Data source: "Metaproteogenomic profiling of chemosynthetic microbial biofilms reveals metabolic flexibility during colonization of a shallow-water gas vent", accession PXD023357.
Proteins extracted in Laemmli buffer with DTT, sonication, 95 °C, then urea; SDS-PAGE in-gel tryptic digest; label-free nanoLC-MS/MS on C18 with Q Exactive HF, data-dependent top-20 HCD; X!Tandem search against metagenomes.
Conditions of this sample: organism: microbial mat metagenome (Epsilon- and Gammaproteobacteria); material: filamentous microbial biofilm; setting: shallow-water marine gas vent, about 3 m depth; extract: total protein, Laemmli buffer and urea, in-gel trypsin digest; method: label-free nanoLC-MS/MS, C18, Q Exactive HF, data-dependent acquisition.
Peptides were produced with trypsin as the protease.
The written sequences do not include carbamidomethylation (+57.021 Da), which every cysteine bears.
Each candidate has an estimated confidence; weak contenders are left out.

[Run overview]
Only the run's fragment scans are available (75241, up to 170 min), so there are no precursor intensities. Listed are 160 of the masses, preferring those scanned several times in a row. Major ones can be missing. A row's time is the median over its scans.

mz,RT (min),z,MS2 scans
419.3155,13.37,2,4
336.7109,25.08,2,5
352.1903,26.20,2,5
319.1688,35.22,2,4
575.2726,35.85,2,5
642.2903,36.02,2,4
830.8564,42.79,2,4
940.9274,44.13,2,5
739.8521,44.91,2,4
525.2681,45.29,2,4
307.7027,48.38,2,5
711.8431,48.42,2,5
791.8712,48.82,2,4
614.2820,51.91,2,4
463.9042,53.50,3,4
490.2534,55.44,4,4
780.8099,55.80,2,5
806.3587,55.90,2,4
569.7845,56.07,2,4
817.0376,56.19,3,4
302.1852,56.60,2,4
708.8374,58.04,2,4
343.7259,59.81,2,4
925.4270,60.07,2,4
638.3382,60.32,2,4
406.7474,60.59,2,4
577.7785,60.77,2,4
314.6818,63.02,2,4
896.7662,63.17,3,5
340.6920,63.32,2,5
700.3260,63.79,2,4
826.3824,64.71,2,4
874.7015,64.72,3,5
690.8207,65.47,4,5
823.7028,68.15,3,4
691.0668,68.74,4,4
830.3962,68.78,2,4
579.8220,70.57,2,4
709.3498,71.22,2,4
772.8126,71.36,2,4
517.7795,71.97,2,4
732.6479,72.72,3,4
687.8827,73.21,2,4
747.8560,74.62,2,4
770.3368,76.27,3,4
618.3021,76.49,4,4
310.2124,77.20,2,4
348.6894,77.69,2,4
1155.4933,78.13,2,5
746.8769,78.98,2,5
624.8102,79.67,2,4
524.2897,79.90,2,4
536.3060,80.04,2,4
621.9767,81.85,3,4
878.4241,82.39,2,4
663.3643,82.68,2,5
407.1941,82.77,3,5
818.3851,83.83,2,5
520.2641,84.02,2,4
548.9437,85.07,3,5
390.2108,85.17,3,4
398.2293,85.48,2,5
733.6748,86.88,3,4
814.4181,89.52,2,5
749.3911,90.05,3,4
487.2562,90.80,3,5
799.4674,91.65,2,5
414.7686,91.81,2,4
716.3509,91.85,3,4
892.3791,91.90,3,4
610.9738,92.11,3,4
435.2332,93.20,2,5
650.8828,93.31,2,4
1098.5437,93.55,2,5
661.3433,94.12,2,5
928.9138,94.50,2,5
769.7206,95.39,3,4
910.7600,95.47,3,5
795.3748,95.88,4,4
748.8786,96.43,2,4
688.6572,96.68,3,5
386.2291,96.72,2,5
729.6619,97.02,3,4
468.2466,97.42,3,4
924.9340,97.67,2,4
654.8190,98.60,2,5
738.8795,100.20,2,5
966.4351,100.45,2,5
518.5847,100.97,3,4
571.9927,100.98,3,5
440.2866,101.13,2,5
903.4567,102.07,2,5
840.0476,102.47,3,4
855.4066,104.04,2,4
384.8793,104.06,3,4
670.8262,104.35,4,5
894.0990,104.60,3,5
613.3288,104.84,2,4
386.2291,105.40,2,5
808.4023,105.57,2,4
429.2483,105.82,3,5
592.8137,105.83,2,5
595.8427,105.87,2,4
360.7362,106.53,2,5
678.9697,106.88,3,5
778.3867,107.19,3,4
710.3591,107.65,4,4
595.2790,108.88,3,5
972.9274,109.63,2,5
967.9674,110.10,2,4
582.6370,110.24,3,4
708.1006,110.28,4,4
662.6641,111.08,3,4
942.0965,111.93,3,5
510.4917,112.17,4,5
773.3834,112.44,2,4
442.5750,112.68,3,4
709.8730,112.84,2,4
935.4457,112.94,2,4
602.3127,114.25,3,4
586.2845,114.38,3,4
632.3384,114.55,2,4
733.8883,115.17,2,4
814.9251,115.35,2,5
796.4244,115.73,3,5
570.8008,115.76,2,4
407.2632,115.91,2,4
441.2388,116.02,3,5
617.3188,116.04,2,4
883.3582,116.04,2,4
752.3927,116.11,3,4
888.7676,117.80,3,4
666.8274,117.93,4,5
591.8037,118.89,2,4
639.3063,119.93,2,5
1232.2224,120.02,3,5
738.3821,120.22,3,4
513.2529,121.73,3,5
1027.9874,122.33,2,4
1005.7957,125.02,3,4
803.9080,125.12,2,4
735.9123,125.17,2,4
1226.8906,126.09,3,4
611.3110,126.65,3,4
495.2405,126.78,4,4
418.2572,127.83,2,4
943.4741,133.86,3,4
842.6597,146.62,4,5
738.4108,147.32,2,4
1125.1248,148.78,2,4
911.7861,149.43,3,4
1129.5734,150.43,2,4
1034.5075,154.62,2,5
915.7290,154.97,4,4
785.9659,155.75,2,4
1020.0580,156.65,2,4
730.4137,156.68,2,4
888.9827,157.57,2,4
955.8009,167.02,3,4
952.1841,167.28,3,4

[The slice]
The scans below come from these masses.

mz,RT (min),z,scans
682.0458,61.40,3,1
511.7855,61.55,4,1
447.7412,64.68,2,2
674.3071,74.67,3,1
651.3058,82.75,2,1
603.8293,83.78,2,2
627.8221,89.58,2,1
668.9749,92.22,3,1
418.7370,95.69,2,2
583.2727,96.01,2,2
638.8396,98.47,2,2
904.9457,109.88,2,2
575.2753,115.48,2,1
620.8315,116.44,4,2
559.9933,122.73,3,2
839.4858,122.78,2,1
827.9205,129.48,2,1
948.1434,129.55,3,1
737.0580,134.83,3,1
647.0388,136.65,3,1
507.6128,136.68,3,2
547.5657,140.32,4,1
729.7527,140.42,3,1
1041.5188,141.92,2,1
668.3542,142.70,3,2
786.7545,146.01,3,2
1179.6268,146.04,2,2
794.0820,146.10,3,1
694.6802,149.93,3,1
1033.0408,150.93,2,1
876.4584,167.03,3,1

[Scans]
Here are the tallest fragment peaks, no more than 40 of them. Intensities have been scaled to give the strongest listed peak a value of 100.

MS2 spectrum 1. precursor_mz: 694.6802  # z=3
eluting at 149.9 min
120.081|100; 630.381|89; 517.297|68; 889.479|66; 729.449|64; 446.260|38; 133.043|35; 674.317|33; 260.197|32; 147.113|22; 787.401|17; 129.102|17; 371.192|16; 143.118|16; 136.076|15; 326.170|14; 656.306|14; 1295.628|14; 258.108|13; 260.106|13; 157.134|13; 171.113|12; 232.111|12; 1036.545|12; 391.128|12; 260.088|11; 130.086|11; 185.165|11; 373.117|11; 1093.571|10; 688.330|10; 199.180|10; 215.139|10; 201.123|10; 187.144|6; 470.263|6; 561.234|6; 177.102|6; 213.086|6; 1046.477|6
Assignment: VACETLLSN[Deamidated]GFCVIAGELK - 0.95
Identified fragments:
Imm-F: 120.081
y(1)-H2O: 129.102
y(1)-NH3: 130.086
Imm-C(cam): 133.043
a(2): 143.118
y(1): 147.113
b(2): 171.113
internal TL-CO: 187.144
internal LS: 201.123
internal TL: 215.139
internal CV-CO: 232.111
internal AGE: 258.108
internal SN[Deamidated]G: 260.088
internal CV: 260.106
y(2): 260.197
internal IAGE: 371.192
internal CET-H2O: 373.117
internal CET: 391.128
y(4): 446.260
y(5): 517.297
b(5): 561.234
y(6): 630.381
b(6)-H2O: 656.306
b(6): 674.317
y(7): 729.449
b(7): 787.401
y(8): 889.479
y(9): 1036.545
b(10): 1046.477
y(10): 1093.571
y(12): 1295.628

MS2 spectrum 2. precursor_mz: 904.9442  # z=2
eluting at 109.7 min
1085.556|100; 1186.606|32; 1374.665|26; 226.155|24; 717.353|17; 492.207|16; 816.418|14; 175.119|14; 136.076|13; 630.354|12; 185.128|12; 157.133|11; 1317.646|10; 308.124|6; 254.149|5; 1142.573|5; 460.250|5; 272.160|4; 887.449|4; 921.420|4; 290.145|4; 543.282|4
Assignment: ALSYGMTPTAGEGIGIDR - 0.99
Identified fragments:
Imm-Y: 136.076
a(2): 157.133
y(1): 175.119
b(2): 185.128
b(3)-H2O: 254.149
b(3): 272.160
y(2): 290.145
internal SYG: 308.124
y(4): 460.250
y(11)(2+): 543.282
y(6): 630.354
y(8): 816.418
y(9): 887.449
y(11): 1085.556
y(12): 1186.606
y(13): 1317.646
y(14): 1374.665

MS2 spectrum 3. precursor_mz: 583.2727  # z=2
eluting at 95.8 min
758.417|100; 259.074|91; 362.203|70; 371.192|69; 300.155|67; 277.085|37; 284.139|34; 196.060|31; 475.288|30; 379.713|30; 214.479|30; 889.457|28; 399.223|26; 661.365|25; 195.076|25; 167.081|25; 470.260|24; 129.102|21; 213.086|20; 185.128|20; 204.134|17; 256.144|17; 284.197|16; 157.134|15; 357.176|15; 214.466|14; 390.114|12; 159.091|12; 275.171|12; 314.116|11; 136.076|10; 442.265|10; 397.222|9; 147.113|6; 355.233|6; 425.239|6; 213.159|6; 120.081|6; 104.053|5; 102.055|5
Assignment: EM[Oxidation]MPWISAGK - 0.99
Identified fragments:
a(1): 102.055
Imm-M: 104.053
y(1)-H2O: 129.102
y(1): 147.113
Imm-W: 159.091
y(2): 204.134
b(2)-CH4SO: 213.086
internal PW-CO: 256.144
b(2)-H2O: 259.074
y(3): 275.171
b(2): 277.085
internal PW: 284.139
y(4): 362.203
y(7)(2+): 379.713
b(3)-H2O: 390.114
internal PWI: 397.222
y(5): 475.288
y(6): 661.365
y(7): 758.417
y(8): 889.457

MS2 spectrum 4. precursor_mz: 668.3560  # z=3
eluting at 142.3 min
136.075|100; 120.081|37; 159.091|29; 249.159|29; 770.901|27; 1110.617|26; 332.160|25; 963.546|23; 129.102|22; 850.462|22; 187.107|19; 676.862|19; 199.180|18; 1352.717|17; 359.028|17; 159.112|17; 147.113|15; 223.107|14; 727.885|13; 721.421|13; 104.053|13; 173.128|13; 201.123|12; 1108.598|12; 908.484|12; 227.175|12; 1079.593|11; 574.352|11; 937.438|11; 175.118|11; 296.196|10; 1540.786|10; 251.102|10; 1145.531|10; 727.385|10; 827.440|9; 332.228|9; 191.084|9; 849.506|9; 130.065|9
Assignment: VSYISTGGGAFLEFLEGKK - 0.99
Identified fragments:
Imm-F: 120.081
y(1)-H2O: 129.102
Imm-Y: 136.075
y(1): 147.113
a(2): 159.112
internal IS-CO: 173.128
b(2): 187.107
internal IS: 201.123
internal SY-CO: 223.107
internal SY: 251.102
b(3)-H2O: 332.160
y(3): 332.228
y(5): 574.352
y(13)(2+): 676.862
y(6): 721.421
y(14)(2+): 727.385
y(14)(2+) 13C: 727.885
y(15)(2+): 770.901
y(16)(2+): 827.440
y(7): 850.462
y(8): 963.546
y(9): 1110.617
y(13): 1352.717
y(15): 1540.786

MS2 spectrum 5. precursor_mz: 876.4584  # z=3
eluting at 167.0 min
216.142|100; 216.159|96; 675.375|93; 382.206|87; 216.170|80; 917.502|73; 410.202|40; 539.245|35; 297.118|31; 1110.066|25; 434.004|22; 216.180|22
Assignment: [Gln->pyro-Glu]-QNAIELLDLFDNEIVLEPSSTKR - 0.60; anything else - 0.40
Identified fragments:
b(3): 297.118
a(4): 382.206
b(4): 410.202
b(5): 539.245
y(6): 675.375
y(8): 917.502

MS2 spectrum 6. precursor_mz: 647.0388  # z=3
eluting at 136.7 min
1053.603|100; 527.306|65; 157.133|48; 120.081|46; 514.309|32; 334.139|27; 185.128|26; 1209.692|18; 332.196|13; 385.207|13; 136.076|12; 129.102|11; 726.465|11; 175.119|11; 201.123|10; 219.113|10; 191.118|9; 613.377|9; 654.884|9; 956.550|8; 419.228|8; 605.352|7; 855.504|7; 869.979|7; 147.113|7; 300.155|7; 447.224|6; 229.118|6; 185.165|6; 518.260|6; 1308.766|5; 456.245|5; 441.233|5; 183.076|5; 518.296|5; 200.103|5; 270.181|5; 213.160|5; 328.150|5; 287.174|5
Assignment: AIFADIVGVPTELVPNKR - 0.99
Identified fragments:
Imm-F: 120.081
a(2): 157.133
y(1): 175.119
b(2): 185.128
internal IV-CO: 185.165
internal FA-CO: 191.118
internal DI-CO: 201.123
internal IV: 213.160
internal FA: 219.113
internal DI: 229.118
internal IVG: 270.181
internal ADI: 300.155
internal PTE: 328.150
b(3): 332.196
internal FAD: 334.139
internal DIVG: 385.207
internal PTEL: 441.233
internal IFAD: 447.224
y(4): 514.309
b(5): 518.260
y(9)-H2O(2+): 518.296
y(9)(2+): 527.306
y(11)(2+): 605.352
y(5): 613.377
y(12)(2+): 654.884
y(6): 726.465
y(7): 855.504
y(8): 956.550
y(9): 1053.603
y(11): 1209.692
y(12): 1308.766

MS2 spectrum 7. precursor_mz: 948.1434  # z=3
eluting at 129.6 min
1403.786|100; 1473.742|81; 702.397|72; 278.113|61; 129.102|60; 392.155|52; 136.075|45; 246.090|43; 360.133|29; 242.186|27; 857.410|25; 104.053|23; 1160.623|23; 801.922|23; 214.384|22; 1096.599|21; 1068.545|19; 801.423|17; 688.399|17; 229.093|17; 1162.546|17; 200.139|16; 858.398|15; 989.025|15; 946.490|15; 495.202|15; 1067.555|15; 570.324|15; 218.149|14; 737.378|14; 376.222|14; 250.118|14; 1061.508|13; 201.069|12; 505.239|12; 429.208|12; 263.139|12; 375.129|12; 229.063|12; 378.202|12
Assignment: MNNYETLYVLKPTLTDEETAANIAK - 0.90
Identified fragments:
Imm-M: 104.053
y(1)-H2O: 129.102
Imm-Y: 136.075
y(2)-H2O: 200.139
y(2): 218.149
b(2)-NH3: 229.063
b(2): 246.090
b(3): 360.133
internal LYV: 376.222
internal TLY: 378.202
internal NNY: 392.155
y(6)-NH3: 570.324
y(7): 688.399
y(14)(2+): 737.378
y(15)(2+): 801.423
y(15)(2+) 13C: 801.922
y(9): 946.490
y(18)(2+): 989.025
y(10): 1061.508
y(21)(2+): 1160.623
y(11): 1162.546
y(14): 1473.742

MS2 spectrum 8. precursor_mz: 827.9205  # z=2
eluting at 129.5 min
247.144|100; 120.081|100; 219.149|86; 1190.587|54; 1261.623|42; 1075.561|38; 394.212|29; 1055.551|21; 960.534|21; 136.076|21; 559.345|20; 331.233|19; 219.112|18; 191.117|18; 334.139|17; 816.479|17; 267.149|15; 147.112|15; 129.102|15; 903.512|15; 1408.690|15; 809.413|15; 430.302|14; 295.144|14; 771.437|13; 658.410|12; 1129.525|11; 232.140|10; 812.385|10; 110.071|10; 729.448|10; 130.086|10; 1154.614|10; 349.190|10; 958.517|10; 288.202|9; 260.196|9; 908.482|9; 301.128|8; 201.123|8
Assignment: VFFADN[Deamidated]GSSAVEVALK - 0.99
Identified fragments:
Imm-F: 120.081
y(1)-H2O: 129.102
y(1)-NH3: 130.086
y(1): 147.112
internal FA-CO: 191.117
internal FA: 219.112
a(2): 219.149
b(2): 247.144
y(2): 260.196
internal FF-CO: 267.149
internal FF: 295.144
y(3): 331.233
internal FAD: 334.139
b(3): 394.212
y(4): 430.302
y(5): 559.345
y(6): 658.410
y(7): 729.448
y(8): 816.479
y(9): 903.512
y(10): 960.534
y(11): 1075.561
y(12): 1190.587
y(13): 1261.623
y(14): 1408.690

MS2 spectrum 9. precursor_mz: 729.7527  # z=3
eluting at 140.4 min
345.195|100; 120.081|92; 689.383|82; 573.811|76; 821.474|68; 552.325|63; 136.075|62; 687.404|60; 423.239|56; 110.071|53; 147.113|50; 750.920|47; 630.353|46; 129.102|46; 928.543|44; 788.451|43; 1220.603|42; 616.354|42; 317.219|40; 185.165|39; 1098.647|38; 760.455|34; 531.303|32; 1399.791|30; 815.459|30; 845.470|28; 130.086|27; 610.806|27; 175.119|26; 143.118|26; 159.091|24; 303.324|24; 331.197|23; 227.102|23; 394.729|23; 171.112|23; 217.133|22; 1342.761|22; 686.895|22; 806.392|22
Assignment: RLGPQHVGPFGLLQLAADGIK - 0.99
Identified fragments:
Imm-H: 110.071
Imm-F: 120.081
y(1)-H2O: 129.102
y(1)-NH3: 130.086
internal LG-CO: 143.118
y(1): 147.113
internal LG: 171.112
y(3): 317.219
b(6)(2+): 345.195
b(7)(2+): 394.729
b(8)(2+): 423.239
b(5): 552.325
b(11)(2+): 573.811
b(12)(2+): 630.353
b(13)(2+): 686.895
y(7): 687.404
b(6): 689.383
b(14)(2+): 750.920
a(7): 760.455
b(7): 788.451
y(8): 815.459
b(8): 845.470
y(9): 928.543
y(11): 1098.647
y(13): 1342.761
y(14): 1399.791

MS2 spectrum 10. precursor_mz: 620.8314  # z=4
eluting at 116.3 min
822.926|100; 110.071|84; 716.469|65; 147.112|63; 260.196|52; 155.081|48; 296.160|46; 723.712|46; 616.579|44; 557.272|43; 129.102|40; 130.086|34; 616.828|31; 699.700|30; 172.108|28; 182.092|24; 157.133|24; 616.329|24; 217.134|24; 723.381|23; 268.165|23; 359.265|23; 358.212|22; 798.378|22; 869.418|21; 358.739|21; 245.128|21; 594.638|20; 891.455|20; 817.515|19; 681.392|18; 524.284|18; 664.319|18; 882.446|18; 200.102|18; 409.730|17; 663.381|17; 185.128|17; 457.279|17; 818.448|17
Assignment: unknown

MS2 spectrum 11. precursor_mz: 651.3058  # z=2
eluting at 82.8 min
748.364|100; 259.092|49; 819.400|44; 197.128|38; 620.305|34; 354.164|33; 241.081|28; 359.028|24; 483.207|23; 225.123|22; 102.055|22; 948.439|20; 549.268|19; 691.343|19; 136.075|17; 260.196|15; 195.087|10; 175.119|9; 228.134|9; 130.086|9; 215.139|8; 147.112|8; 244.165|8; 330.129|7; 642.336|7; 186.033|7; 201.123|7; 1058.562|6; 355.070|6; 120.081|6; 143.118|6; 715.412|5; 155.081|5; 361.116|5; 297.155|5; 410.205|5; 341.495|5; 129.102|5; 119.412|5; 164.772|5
Assignment: [Gln->pyro-Glu]-QIEEAGAACELK - 0.99
Identified fragments:
Imm-E: 102.055
y(1)-H2O: 129.102
y(1)-NH3: 130.086
y(1): 147.112
a(2): 197.128
b(2): 225.123
internal EE-H2O: 241.081
internal EE: 259.092
y(2): 260.196
internal EEA: 330.129
b(3): 354.164
internal ACE: 361.116
y(8)(2+): 410.205
b(4): 483.207
y(4): 549.268
y(5): 620.305
y(6): 691.343
y(7): 748.364
y(8): 819.400
y(9): 948.439

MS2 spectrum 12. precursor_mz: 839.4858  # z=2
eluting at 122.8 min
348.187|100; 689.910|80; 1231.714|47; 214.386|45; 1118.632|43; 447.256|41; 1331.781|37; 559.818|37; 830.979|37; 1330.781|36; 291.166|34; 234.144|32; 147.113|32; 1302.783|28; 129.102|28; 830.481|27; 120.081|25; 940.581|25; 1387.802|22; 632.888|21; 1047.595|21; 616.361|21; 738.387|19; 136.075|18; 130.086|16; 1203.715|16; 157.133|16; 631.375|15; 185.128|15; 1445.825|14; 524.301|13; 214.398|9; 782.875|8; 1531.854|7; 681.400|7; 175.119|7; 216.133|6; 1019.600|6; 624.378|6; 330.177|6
Assignment: ALDNPARPLVALVGGSK - 0.99
Identified fragments:
y(1)-H2O: 129.102
y(1)-NH3: 130.086
y(1): 147.113
a(2): 157.133
b(2): 185.128
y(2)-H2O: 216.133
y(2): 234.144
y(3): 291.166
y(4)-H2O: 330.177
y(4): 348.187
y(5): 447.256
b(10)(2+): 524.301
b(11)(2+): 559.818
b(12)(2+): 616.361
y(13)-NH3(2+): 624.378
y(7): 631.375
y(13)(2+): 632.888
y(14)-NH3(2+): 681.400
y(14)(2+): 689.910
b(7): 738.387
precursor-H2O(2+): 830.481
precursor-NH3(2+): 830.979
y(10): 940.581
a(10): 1019.600
b(10): 1047.595
b(11): 1118.632
a(12): 1203.715
b(12): 1231.714
a(13): 1302.783
b(13): 1330.781
b(13) 13C: 1331.781
b(14): 1387.802
b(16): 1531.854

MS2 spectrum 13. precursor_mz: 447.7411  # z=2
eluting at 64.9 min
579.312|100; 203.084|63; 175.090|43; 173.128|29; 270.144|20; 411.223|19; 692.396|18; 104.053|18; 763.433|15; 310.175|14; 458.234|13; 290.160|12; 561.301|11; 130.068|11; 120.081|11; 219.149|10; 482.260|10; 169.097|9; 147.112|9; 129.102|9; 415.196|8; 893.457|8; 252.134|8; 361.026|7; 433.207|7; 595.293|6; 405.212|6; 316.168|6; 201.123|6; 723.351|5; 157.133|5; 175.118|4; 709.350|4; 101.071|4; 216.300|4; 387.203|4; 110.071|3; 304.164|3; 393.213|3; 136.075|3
Assignment: MAIPATYK - 0.99
Identified fragments:
Imm-M: 104.053
y(1)-H2O: 129.102
Imm-Y: 136.075
y(1): 147.112
internal PA: 169.097
a(2): 175.090
b(2): 203.084
internal PAT-H2O: 252.134
internal PAT: 270.144
y(5)(2+): 290.160
y(2): 310.175
b(3): 316.168
y(3)-H2O: 393.213
y(3): 411.223
internal PATY: 433.207
y(4): 482.260
y(5)-H2O: 561.301
y(5): 579.312
y(6): 692.396
y(7): 763.433

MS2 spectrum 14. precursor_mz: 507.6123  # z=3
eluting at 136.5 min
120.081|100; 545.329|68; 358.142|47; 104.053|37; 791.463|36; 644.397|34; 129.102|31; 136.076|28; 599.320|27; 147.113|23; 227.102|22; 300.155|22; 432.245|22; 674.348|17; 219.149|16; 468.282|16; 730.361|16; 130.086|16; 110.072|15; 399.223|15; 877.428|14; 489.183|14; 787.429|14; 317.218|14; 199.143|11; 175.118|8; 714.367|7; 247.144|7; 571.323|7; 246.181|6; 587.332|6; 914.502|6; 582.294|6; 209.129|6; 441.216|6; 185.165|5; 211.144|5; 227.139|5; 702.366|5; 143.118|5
Assignment: KLPEMMFVIDAVK - 0.99
Identified fragments:
Imm-M: 104.053
Imm-F: 120.081
y(1)-H2O: 129.102
y(1)-NH3: 130.086
y(1): 147.113
internal LP: 211.144
internal FV-CO: 219.149
internal PE: 227.102
y(2): 246.181
internal FV: 247.144
internal IDA: 300.155
y(3): 317.218
internal PEM: 358.142
internal VIDA: 399.223
y(4): 432.245
b(4): 468.282
internal PEMM: 489.183
y(5): 545.329
a(5): 571.323
b(5)-NH3: 582.294
b(5): 599.320
y(6): 644.397
a(6): 702.366
b(6): 730.361
y(7): 791.463
b(7): 877.428

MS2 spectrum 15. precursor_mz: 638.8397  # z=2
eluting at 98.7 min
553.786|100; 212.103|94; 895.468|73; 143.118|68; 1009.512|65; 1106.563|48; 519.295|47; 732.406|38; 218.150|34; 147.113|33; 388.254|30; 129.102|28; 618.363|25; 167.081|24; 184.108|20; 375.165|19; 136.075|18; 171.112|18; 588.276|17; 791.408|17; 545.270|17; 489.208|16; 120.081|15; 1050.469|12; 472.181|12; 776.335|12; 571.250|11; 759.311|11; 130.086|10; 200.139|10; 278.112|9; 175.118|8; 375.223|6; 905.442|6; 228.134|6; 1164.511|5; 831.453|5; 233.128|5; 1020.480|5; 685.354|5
Assignment: AVPNYNVMGIAK - 0.99
Identified fragments:
y(1)-H2O: 129.102
y(1)-NH3: 130.086
Imm-Y: 136.075
a(2): 143.118
y(1): 147.113
b(2): 171.112
internal PN-CO: 184.108
y(2)-H2O: 200.139
internal PN: 212.103
y(2): 218.150
internal NY: 278.112
internal PNY: 375.165
y(4): 388.254
internal PNYN: 489.208
y(5): 519.295
b(5): 545.270
y(10)(2+): 553.786
internal PNYNV: 588.276
y(6): 618.363
y(7): 732.406
y(8): 895.468
y(9): 1009.512
y(10): 1106.563

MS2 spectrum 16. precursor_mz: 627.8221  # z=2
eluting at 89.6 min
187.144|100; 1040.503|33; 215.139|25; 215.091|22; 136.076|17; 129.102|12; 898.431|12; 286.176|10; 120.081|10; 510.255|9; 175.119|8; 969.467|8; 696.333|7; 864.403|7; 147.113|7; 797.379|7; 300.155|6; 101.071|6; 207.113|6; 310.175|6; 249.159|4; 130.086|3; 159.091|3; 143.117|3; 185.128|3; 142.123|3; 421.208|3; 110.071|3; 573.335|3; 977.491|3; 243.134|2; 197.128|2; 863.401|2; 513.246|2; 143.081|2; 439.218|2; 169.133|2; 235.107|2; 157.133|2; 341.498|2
Assignment: TIAATTWAEYK - 0.99
Identified fragments:
y(1)-H2O: 129.102
y(1)-NH3: 130.086
Imm-Y: 136.076
internal AA: 143.081
y(1): 147.113
internal IA-CO: 157.133
Imm-W: 159.091
internal IA: 185.128
a(2): 187.144
b(2)-H2O: 197.128
b(2): 215.139
b(3): 286.176
y(2): 310.175
y(3)-H2O: 421.208
y(3): 439.218
y(4): 510.255
y(5): 696.333
y(6): 797.379
y(7): 898.431
y(8): 969.467
y(9): 1040.503

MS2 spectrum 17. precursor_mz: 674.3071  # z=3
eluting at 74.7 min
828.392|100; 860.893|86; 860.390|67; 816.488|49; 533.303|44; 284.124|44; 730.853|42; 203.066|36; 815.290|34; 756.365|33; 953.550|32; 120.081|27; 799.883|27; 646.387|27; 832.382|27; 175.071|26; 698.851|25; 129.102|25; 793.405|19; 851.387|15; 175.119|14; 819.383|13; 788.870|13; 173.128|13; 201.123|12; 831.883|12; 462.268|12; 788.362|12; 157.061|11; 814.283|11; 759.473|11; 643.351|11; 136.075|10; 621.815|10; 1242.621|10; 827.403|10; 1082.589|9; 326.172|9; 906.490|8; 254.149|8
Assignment: DSVGSDAM[Oxidation]CEHGIIASSIR - 0.99
Identified fragments:
internal SI-CO: 173.128
a(2): 175.071
y(1): 175.119
internal SI: 201.123
b(2): 203.066
b(3)-H2O: 284.124
y(4): 462.268
y(5): 533.303
y(11)(2+): 621.815
y(6): 646.387
y(13)-CH4SO(2+): 698.851
y(13)(2+): 730.853
y(14)-CH4SO(2+): 756.365
y(7): 759.473
y(14)(2+): 788.362
y(14)(2+) 13C: 788.870
y(15)-CH4SO(2+): 799.883
y(8): 816.488
y(16)-CH4SO(2+): 828.392
y(15)(2+): 831.883
y(16)-H2O(2+): 851.387
y(16)(2+): 860.390
y(16)(2+) 13C: 860.893
y(9): 953.550
y(10): 1082.589
y(11): 1242.621

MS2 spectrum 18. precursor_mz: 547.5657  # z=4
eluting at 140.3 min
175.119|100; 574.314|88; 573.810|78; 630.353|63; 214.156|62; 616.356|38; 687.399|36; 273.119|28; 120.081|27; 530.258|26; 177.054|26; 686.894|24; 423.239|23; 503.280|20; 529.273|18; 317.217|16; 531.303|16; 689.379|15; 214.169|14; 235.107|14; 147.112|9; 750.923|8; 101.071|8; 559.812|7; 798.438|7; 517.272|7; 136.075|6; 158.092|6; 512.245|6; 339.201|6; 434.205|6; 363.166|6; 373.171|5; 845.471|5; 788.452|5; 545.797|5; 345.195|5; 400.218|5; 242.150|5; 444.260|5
Same neutral mass as scan 9, in a different charge state and at about the same time. The peaks in common include scan 9's b(8)(2+), b(11)(2+), b(12)(2+), b(13)(2+), b(14)(2+), y(1), y(3) and y(7).
Assignment: RLGPQHVGPFGLLQLAADGIK - 0.99
Identified fragments:
Imm-Q: 101.071
Imm-F: 120.081
y(1): 147.112
internal LQ-CO: 214.156
internal LQ: 242.150
y(3): 317.217
b(6)(2+): 345.195
b(8)(2+): 423.239
y(5): 503.280
b(11)(2+): 573.810
y(6): 574.314
b(12)(2+): 630.353
b(13)(2+): 686.894
y(7): 687.399
b(6): 689.379
b(14)(2+): 750.923
b(7): 788.452
y(8)-NH3: 798.438
b(8): 845.471

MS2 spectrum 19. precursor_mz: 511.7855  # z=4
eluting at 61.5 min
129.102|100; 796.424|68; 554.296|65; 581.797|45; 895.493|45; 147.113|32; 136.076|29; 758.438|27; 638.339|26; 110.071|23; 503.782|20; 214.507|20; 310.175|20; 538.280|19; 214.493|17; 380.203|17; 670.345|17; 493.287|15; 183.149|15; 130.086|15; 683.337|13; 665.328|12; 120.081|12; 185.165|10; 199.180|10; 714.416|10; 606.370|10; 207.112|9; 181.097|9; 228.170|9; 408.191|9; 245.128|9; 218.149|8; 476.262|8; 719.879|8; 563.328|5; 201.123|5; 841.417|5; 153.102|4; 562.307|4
Assignment: KNHIIVSEVEHPATIASAK - 0.99
Identified fragments:
Imm-H: 110.071
y(1)-H2O: 129.102
y(1)-NH3: 130.086
y(1): 147.113
y(2)-NH3: 201.123
y(2): 218.149
b(3): 380.203
b(4)-NH3: 476.262
b(4): 493.287
y(11)(2+): 562.307
b(5): 606.370
y(13)(2+): 670.345
y(14)(2+): 719.879
y(8): 758.438
y(9): 895.493

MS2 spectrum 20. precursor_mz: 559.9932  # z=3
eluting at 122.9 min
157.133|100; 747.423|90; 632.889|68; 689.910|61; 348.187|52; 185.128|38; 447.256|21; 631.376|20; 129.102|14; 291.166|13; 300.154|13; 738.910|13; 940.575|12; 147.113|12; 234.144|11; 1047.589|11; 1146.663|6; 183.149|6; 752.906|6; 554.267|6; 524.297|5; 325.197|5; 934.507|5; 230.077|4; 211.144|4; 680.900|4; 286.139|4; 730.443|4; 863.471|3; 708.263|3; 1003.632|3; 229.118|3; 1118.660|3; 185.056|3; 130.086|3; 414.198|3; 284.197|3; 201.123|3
Same neutral mass as scan 12, in a different charge state and at about the same time. Recurring here: that scan's y(2), y(3), y(4), y(5), y(7), y(10), y(13)(2+) and y(14)(2+).
Assignment: ALDNPARPLVALVGGSK - 0.99
Identified fragments:
y(1)-H2O: 129.102
y(1)-NH3: 130.086
y(1): 147.113
a(2): 157.133
internal PL-CO: 183.149
b(2): 185.128
internal LD-CO: 201.123
internal PL: 211.144
internal LD: 229.118
internal DN: 230.077
y(2): 234.144
internal LVA: 284.197
y(3): 291.166
b(3): 300.154
internal PAR: 325.197
y(4): 348.187
b(4): 414.198
y(5): 447.256
b(10)(2+): 524.297
y(7): 631.376
y(13)(2+): 632.889
y(14)-H2O(2+): 680.900
y(14)(2+): 689.910
y(8): 730.443
y(15)-NH3(2+): 738.910
y(15)(2+): 747.423
y(10): 940.575
b(10): 1047.589

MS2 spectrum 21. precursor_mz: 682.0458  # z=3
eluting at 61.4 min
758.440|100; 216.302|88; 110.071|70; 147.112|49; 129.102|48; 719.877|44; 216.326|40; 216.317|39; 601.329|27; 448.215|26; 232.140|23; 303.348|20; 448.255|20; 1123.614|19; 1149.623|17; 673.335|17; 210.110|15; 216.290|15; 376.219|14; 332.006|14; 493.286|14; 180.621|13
Same neutral mass as scan 19, in a different charge state and at about the same time. The peaks in common include that scan's b(4), y(1), y(8) and y(14)(2+).
Assignment: KNHIIVSEVEHPATIASAK - 0.90
Identified fragments:
Imm-H: 110.071
y(1)-H2O: 129.102
y(1): 147.112
y(4): 376.219
y(9)(2+): 448.255
b(4): 493.286
y(17)(3+): 601.329
y(14)(2+): 719.877
y(8): 758.440
y(11): 1123.614
b(10): 1149.623

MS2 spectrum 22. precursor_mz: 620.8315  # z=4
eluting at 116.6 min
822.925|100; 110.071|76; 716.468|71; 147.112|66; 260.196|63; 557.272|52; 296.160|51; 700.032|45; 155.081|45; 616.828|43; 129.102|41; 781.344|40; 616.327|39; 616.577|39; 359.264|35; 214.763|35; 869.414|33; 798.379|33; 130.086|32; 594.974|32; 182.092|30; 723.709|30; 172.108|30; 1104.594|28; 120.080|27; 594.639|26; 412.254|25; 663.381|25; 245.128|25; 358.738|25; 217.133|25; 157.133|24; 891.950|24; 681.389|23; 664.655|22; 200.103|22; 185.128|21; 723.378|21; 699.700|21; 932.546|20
Assignment: not identified

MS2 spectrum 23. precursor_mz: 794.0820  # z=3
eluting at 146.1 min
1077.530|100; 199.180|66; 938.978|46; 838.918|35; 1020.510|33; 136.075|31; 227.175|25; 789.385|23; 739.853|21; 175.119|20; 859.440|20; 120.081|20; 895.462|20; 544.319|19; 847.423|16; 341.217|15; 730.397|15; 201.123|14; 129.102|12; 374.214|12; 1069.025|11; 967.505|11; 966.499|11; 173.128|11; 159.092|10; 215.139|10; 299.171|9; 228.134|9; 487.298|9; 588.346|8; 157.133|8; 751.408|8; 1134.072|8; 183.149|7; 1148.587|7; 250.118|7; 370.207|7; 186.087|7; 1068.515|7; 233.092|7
Assignment: LINYSLVVGGTGPLDEWGIAGAR with a sodium ion in place of a proton (+21.982 Da); the site is not settled - 0.90
Identified fragments:
Imm-Y: 136.075
Imm-W: 159.092
internal SL-CO: 173.128
y(1): 175.119
a(2): 199.180
internal SL: 201.123
b(2): 227.175
internal IN: 228.134
internal GIAG: 299.171
b(3): 341.217
y(4): 374.214
y(5): 487.298
y(6): 544.319
y(7): 730.397
y(15)(2+): 739.853
y(16)(2+): 789.385
y(17)(2+): 838.918
y(8): 859.440
y(18)(2+): 895.462
y(19)(2+): 938.978
y(20)(2+): 1020.510
y(21)-NH3(2+): 1069.025
y(21)(2+): 1077.530
y(22)(2+): 1134.072

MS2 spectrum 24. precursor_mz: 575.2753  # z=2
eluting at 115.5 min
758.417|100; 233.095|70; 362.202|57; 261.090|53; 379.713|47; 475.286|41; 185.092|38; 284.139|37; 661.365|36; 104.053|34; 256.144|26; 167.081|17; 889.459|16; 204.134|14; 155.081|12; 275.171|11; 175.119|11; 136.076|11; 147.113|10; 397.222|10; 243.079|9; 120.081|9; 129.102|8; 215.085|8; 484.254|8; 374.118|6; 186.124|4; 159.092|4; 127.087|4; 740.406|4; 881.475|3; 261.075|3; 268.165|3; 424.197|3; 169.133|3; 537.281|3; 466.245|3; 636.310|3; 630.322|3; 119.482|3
Against scan 3, the neutral mass is about 15.99 Da lighter. Recurring here: that scan's y(2), y(3), y(4), y(5), y(6), y(7), y(7)(2+) and y(8). Shifted by that mass: scan 3's b(2) to 261.090.
Assignment: EMMPWISAGK - 0.99
Identified fragments:
Imm-M: 104.053
y(1)-H2O: 129.102
y(1): 147.113
Imm-W: 159.092
y(2)-H2O: 186.124
y(2): 204.134
a(2): 233.095
b(2)-H2O: 243.079
internal PW-CO: 256.144
b(2): 261.090
y(3): 275.171
internal PW: 284.139
y(4): 362.202
b(3)-H2O: 374.118
y(7)(2+): 379.713
internal PWI: 397.222
y(5): 475.286
internal PWIS: 484.254
y(6): 661.365
y(7)-H2O: 740.406
y(7): 758.417
y(8): 889.459

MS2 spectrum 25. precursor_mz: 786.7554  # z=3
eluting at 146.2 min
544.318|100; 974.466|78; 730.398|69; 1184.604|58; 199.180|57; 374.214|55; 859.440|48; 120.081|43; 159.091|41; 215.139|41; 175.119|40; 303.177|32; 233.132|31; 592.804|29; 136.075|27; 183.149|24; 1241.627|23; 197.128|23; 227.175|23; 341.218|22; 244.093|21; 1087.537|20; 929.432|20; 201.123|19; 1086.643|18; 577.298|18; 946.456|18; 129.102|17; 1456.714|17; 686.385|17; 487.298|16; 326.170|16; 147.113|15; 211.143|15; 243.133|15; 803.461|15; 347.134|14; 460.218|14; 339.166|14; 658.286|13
Compared with scan 23, the neutral mass is about 21.98 Da lighter. Shared peaks include that scan's b(2), b(3), y(1), y(4), y(5), y(6), y(7) and y(8).
Assignment: LINYSLVVGGTGPLDEWGIAGAR - 0.99
Identified fragments:
Imm-Y: 136.075
Imm-W: 159.091
y(1): 175.119
internal PL-CO: 183.149
a(2): 199.180
internal SL: 201.123
internal PL: 211.143
b(2): 227.175
y(3): 303.177
internal PLD: 326.170
b(3): 341.218
y(4): 374.214
y(5): 487.298
y(6): 544.318
y(11)(2+): 592.804
b(6)-H2O: 686.385
y(7): 730.398
b(7): 803.461
y(8): 859.440
y(9): 974.466
y(11): 1184.604
y(12): 1241.627
y(15): 1456.714

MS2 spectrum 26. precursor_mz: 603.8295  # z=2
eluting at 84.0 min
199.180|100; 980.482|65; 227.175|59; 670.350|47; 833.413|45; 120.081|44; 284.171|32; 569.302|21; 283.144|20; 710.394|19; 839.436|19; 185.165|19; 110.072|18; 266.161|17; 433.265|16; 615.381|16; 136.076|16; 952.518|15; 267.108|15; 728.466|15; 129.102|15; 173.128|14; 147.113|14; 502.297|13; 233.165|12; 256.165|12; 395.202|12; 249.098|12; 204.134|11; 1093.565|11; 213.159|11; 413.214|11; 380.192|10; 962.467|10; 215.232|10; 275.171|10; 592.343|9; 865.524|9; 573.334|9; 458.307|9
Assignment: ILFYTGVEHK - 0.99
Identified fragments:
Imm-H: 110.072
Imm-F: 120.081
y(1)-H2O: 129.102
Imm-Y: 136.076
y(1): 147.113
a(2): 199.180
b(2): 227.175
internal EH-H2O: 249.098
y(2)-H2O: 266.161
internal EH: 267.108
y(2): 284.171
y(3)-H2O: 395.202
y(3): 413.214
y(5): 569.302
y(6): 670.350
y(7): 833.413
y(8)-H2O: 962.467
y(8): 980.482
y(9): 1093.565

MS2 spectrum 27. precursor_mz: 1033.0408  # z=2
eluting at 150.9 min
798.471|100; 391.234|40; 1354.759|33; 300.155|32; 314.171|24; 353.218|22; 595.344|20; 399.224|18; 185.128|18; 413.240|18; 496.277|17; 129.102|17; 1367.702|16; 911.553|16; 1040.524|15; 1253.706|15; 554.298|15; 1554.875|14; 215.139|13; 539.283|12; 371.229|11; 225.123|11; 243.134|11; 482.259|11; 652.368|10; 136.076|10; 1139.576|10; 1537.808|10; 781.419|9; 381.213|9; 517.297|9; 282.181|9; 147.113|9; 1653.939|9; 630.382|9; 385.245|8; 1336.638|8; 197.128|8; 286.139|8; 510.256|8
Assignment: ELGVEGIDLVCVNLYPFK - 0.99
Identified fragments:
y(1)-H2O: 129.102
Imm-Y: 136.076
y(1): 147.113
a(2): 215.139
b(2)-H2O: 225.123
b(2): 243.134
internal GVE: 286.139
b(3): 300.155
a(4): 371.229
b(4)-H2O: 381.213
y(3): 391.234
b(4): 399.224
b(5)-H2O: 510.256
y(4): 554.298
y(6): 781.419
y(8): 1040.524
y(11): 1367.702
y(13): 1537.808
Looks chimeric with: IAEVVTVTDNLIPALEQLK, charge 2, m/z 1033.59; its peaks: b(2) 185.128, b(3) 314.171, b(4) 413.240, y(4) 517.297, y(5) 630.382, y(7) 798.471, y(8) 911.553, y(11) 1253.706, y(12) 1354.759, y(14) 1554.875, y(15) 1653.939

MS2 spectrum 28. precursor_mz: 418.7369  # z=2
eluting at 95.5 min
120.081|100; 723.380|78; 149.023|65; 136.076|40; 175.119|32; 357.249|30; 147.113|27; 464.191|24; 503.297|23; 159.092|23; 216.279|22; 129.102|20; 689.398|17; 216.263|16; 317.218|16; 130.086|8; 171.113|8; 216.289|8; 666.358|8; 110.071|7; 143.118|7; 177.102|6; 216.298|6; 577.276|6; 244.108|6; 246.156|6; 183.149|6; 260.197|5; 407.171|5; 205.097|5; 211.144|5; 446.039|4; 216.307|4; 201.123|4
Assignment: not identified

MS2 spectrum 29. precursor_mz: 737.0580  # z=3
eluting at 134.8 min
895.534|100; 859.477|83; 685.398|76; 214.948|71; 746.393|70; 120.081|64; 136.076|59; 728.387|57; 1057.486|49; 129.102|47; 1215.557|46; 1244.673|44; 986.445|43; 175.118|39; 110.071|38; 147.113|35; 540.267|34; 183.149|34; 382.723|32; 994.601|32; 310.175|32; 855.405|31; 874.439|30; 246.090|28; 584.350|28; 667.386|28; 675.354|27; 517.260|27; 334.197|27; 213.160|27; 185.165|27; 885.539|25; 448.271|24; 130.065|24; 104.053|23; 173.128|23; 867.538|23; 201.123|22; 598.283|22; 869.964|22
Assignment: RVTLNTPLVSAAMDTVTEYK - 0.99
Identified fragments:
Imm-M: 104.053
b(2)-NH3(2+): 120.081
y(1)-H2O: 129.102
Imm-Y: 136.076
y(1): 147.113
internal VT-CO: 173.128
internal LV-CO: 185.165
internal VT: 201.123
internal LV: 213.160
y(2): 310.175
b(6)-H2O(2+): 334.197
b(7)-H2O(2+): 382.723
b(8)(2+): 448.271
y(4): 540.267
b(5): 584.350
b(6)-H2O: 667.386
b(6): 685.398
y(7): 855.405
a(8): 867.538
b(8): 895.534
y(8): 986.445
b(9): 994.601
y(9): 1057.486
y(11): 1215.557

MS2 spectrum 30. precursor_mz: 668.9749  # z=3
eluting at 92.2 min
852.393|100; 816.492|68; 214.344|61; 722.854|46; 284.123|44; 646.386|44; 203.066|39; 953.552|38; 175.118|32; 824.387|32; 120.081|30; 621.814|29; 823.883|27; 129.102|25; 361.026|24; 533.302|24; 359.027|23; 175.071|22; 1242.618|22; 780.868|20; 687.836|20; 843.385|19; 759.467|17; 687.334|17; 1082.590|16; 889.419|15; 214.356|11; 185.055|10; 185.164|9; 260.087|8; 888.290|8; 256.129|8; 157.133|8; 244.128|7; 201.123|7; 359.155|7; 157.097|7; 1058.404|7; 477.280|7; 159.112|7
Relative to scan 17, the neutral mass is about 16.00 Da lighter. The peaks in common include that scan's y(5), y(6), y(7), y(8), y(9), y(10), y(11) and y(11)(2+). Shifted by that mass, divided by the ion's charge: that scan's y(13)(2+) to 722.854, y(15)(2+) to 823.883, y(16)(2+) to 852.393.
Assignment: DSVGSDAMCEHGIIASSIR - 0.99
Identified fragments:
internal VG-CO: 129.102
internal VG: 157.097
a(2): 175.071
y(1): 175.118
b(2)-H2O: 185.055
internal SI: 201.123
b(2): 203.066
internal SVG: 244.128
internal GSD: 260.087
b(3)-H2O: 284.123
b(4): 359.155
y(9)(2+): 477.280
y(5): 533.302
y(11)(2+): 621.814
y(6): 646.386
y(12)(2+): 687.334
y(12)(2+) 13C: 687.836
y(13)(2+): 722.854
y(7): 759.467
y(8): 816.492
y(15)(2+): 823.883
y(15)(2+) 13C: 824.387
y(16)-H2O(2+): 843.385
y(16)(2+): 852.393
y(9): 953.552
y(10): 1082.590
y(11): 1242.618

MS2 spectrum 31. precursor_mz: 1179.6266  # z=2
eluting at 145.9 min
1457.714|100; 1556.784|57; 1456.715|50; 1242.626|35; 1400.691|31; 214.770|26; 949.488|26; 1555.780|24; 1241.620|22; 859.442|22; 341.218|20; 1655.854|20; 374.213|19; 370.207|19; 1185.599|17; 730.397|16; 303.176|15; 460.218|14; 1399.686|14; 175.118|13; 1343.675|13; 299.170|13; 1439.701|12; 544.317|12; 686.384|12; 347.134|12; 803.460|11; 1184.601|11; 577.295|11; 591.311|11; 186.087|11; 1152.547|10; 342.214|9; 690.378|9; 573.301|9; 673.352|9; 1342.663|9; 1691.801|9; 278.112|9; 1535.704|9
Same neutral mass as scan 25, at another charge and at about the same time. The peaks in common include that scan's y(3), y(4), y(6), y(7), y(8), y(11), y(12) and y(15).
Assignment: LINYSLVVGGTGPLDEWGIAGAR - 0.99
Identified fragments:
y(1): 175.118
internal GIAG: 299.170
y(3): 303.176
b(3): 341.218
y(4): 374.213
y(6): 544.317
b(5)-H2O: 573.301
b(5): 591.311
b(6)-H2O: 686.384
y(7): 730.397
b(7): 803.460
y(8): 859.442
y(11): 1184.601
y(12): 1241.620
y(13): 1342.663
y(13) 13C: 1343.675
y(14): 1399.686
y(15): 1456.715
y(16): 1555.780

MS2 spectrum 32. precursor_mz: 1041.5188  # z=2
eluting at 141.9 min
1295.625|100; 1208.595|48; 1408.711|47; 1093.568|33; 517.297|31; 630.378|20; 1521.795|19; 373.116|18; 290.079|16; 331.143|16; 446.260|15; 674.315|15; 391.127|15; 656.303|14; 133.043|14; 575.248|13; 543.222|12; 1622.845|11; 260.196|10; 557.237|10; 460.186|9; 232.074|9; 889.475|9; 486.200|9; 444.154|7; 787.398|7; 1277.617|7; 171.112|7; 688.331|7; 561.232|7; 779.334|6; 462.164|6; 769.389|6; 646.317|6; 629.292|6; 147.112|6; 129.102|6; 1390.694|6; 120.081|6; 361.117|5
The same neutral mass as scan 1, at another charge, but 8 min earlier. Shared peaks include that scan's y(1), y(2), y(4), y(5), y(6), y(8), y(10) and y(12).
Assignment: VACETLLSN[Deamidated]GFCVIAGELK - 0.99
Identified fragments:
Imm-F: 120.081
y(1)-H2O: 129.102
Imm-C(cam): 133.043
y(1): 147.112
b(2): 171.112
internal AC: 232.074
y(2): 260.196
internal CE: 290.079
b(3): 331.143
internal ACE: 361.117
internal CET-H2O: 373.116
internal CET: 391.127
y(4): 446.260
b(4): 460.186
internal ACET: 462.164
y(5): 517.297
b(5)-H2O: 543.222
b(5): 561.232
y(6): 630.378
a(6): 646.317
b(6)-H2O: 656.303
b(6): 674.315
b(7)-H2O: 769.389
b(7): 787.398
y(8): 889.475
y(10): 1093.568
y(11): 1208.595
y(12)-H2O: 1277.617
y(12): 1295.625
y(13)-H2O: 1390.694
y(13): 1408.711
y(14): 1521.795
y(15): 1622.845

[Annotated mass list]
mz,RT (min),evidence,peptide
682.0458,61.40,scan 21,KNHIIVSEVEHPATIASAK
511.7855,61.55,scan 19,KNHIIVSEVEHPATIASAK
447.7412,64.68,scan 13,MAIPATYK
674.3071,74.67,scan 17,DSVGSDAM[Oxidation]CEHGIIASSIR
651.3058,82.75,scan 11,[Gln->pyro-Glu]-QIEEAGAACELK
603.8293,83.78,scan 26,ILFYTGVEHK
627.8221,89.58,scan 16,TIAATTWAEYK
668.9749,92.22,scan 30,DSVGSDAMCEHGIIASSIR
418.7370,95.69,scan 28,no label
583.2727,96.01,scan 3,EM[Oxidation]MPWISAGK
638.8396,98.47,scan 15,AVPNYNVMGIAK
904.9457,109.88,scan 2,ALSYGMTPTAGEGIGIDR
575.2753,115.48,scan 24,EMMPWISAGK
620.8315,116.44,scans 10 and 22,no label
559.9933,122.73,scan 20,ALDNPARPLVALVGGSK
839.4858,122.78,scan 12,ALDNPARPLVALVGGSK
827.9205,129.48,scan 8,VFFADN[Deamidated]GSSAVEVALK
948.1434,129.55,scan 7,MNNYETLYVLKPTLTDEETAANIAK
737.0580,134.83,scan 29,RVTLNTPLVSAAMDTVTEYK
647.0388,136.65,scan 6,AIFADIVGVPTELVPNKR
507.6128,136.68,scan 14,KLPEMMFVIDAVK
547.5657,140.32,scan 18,RLGPQHVGPFGLLQLAADGIK
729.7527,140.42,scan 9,RLGPQHVGPFGLLQLAADGIK
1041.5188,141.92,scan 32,VACETLLSN[Deamidated]GFCVIAGELK
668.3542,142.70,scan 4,VSYISTGGGAFLEFLEGKK
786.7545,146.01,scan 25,LINYSLVVGGTGPLDEWGIAGAR
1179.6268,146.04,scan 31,LINYSLVVGGTGPLDEWGIAGAR
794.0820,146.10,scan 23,"LINYSLVVGGTGPLDEWGIAGAR plus a sodium ion in place of a proton (+21.982 Da), site not determined"
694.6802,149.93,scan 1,VACETLLSN[Deamidated]GFCVIAGELK
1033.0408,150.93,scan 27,ELGVEGIDLVCVNLYPFK
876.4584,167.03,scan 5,[Gln->pyro-Glu]-QNAIELLDLFDNEIVLEPSSTKR (uncertain)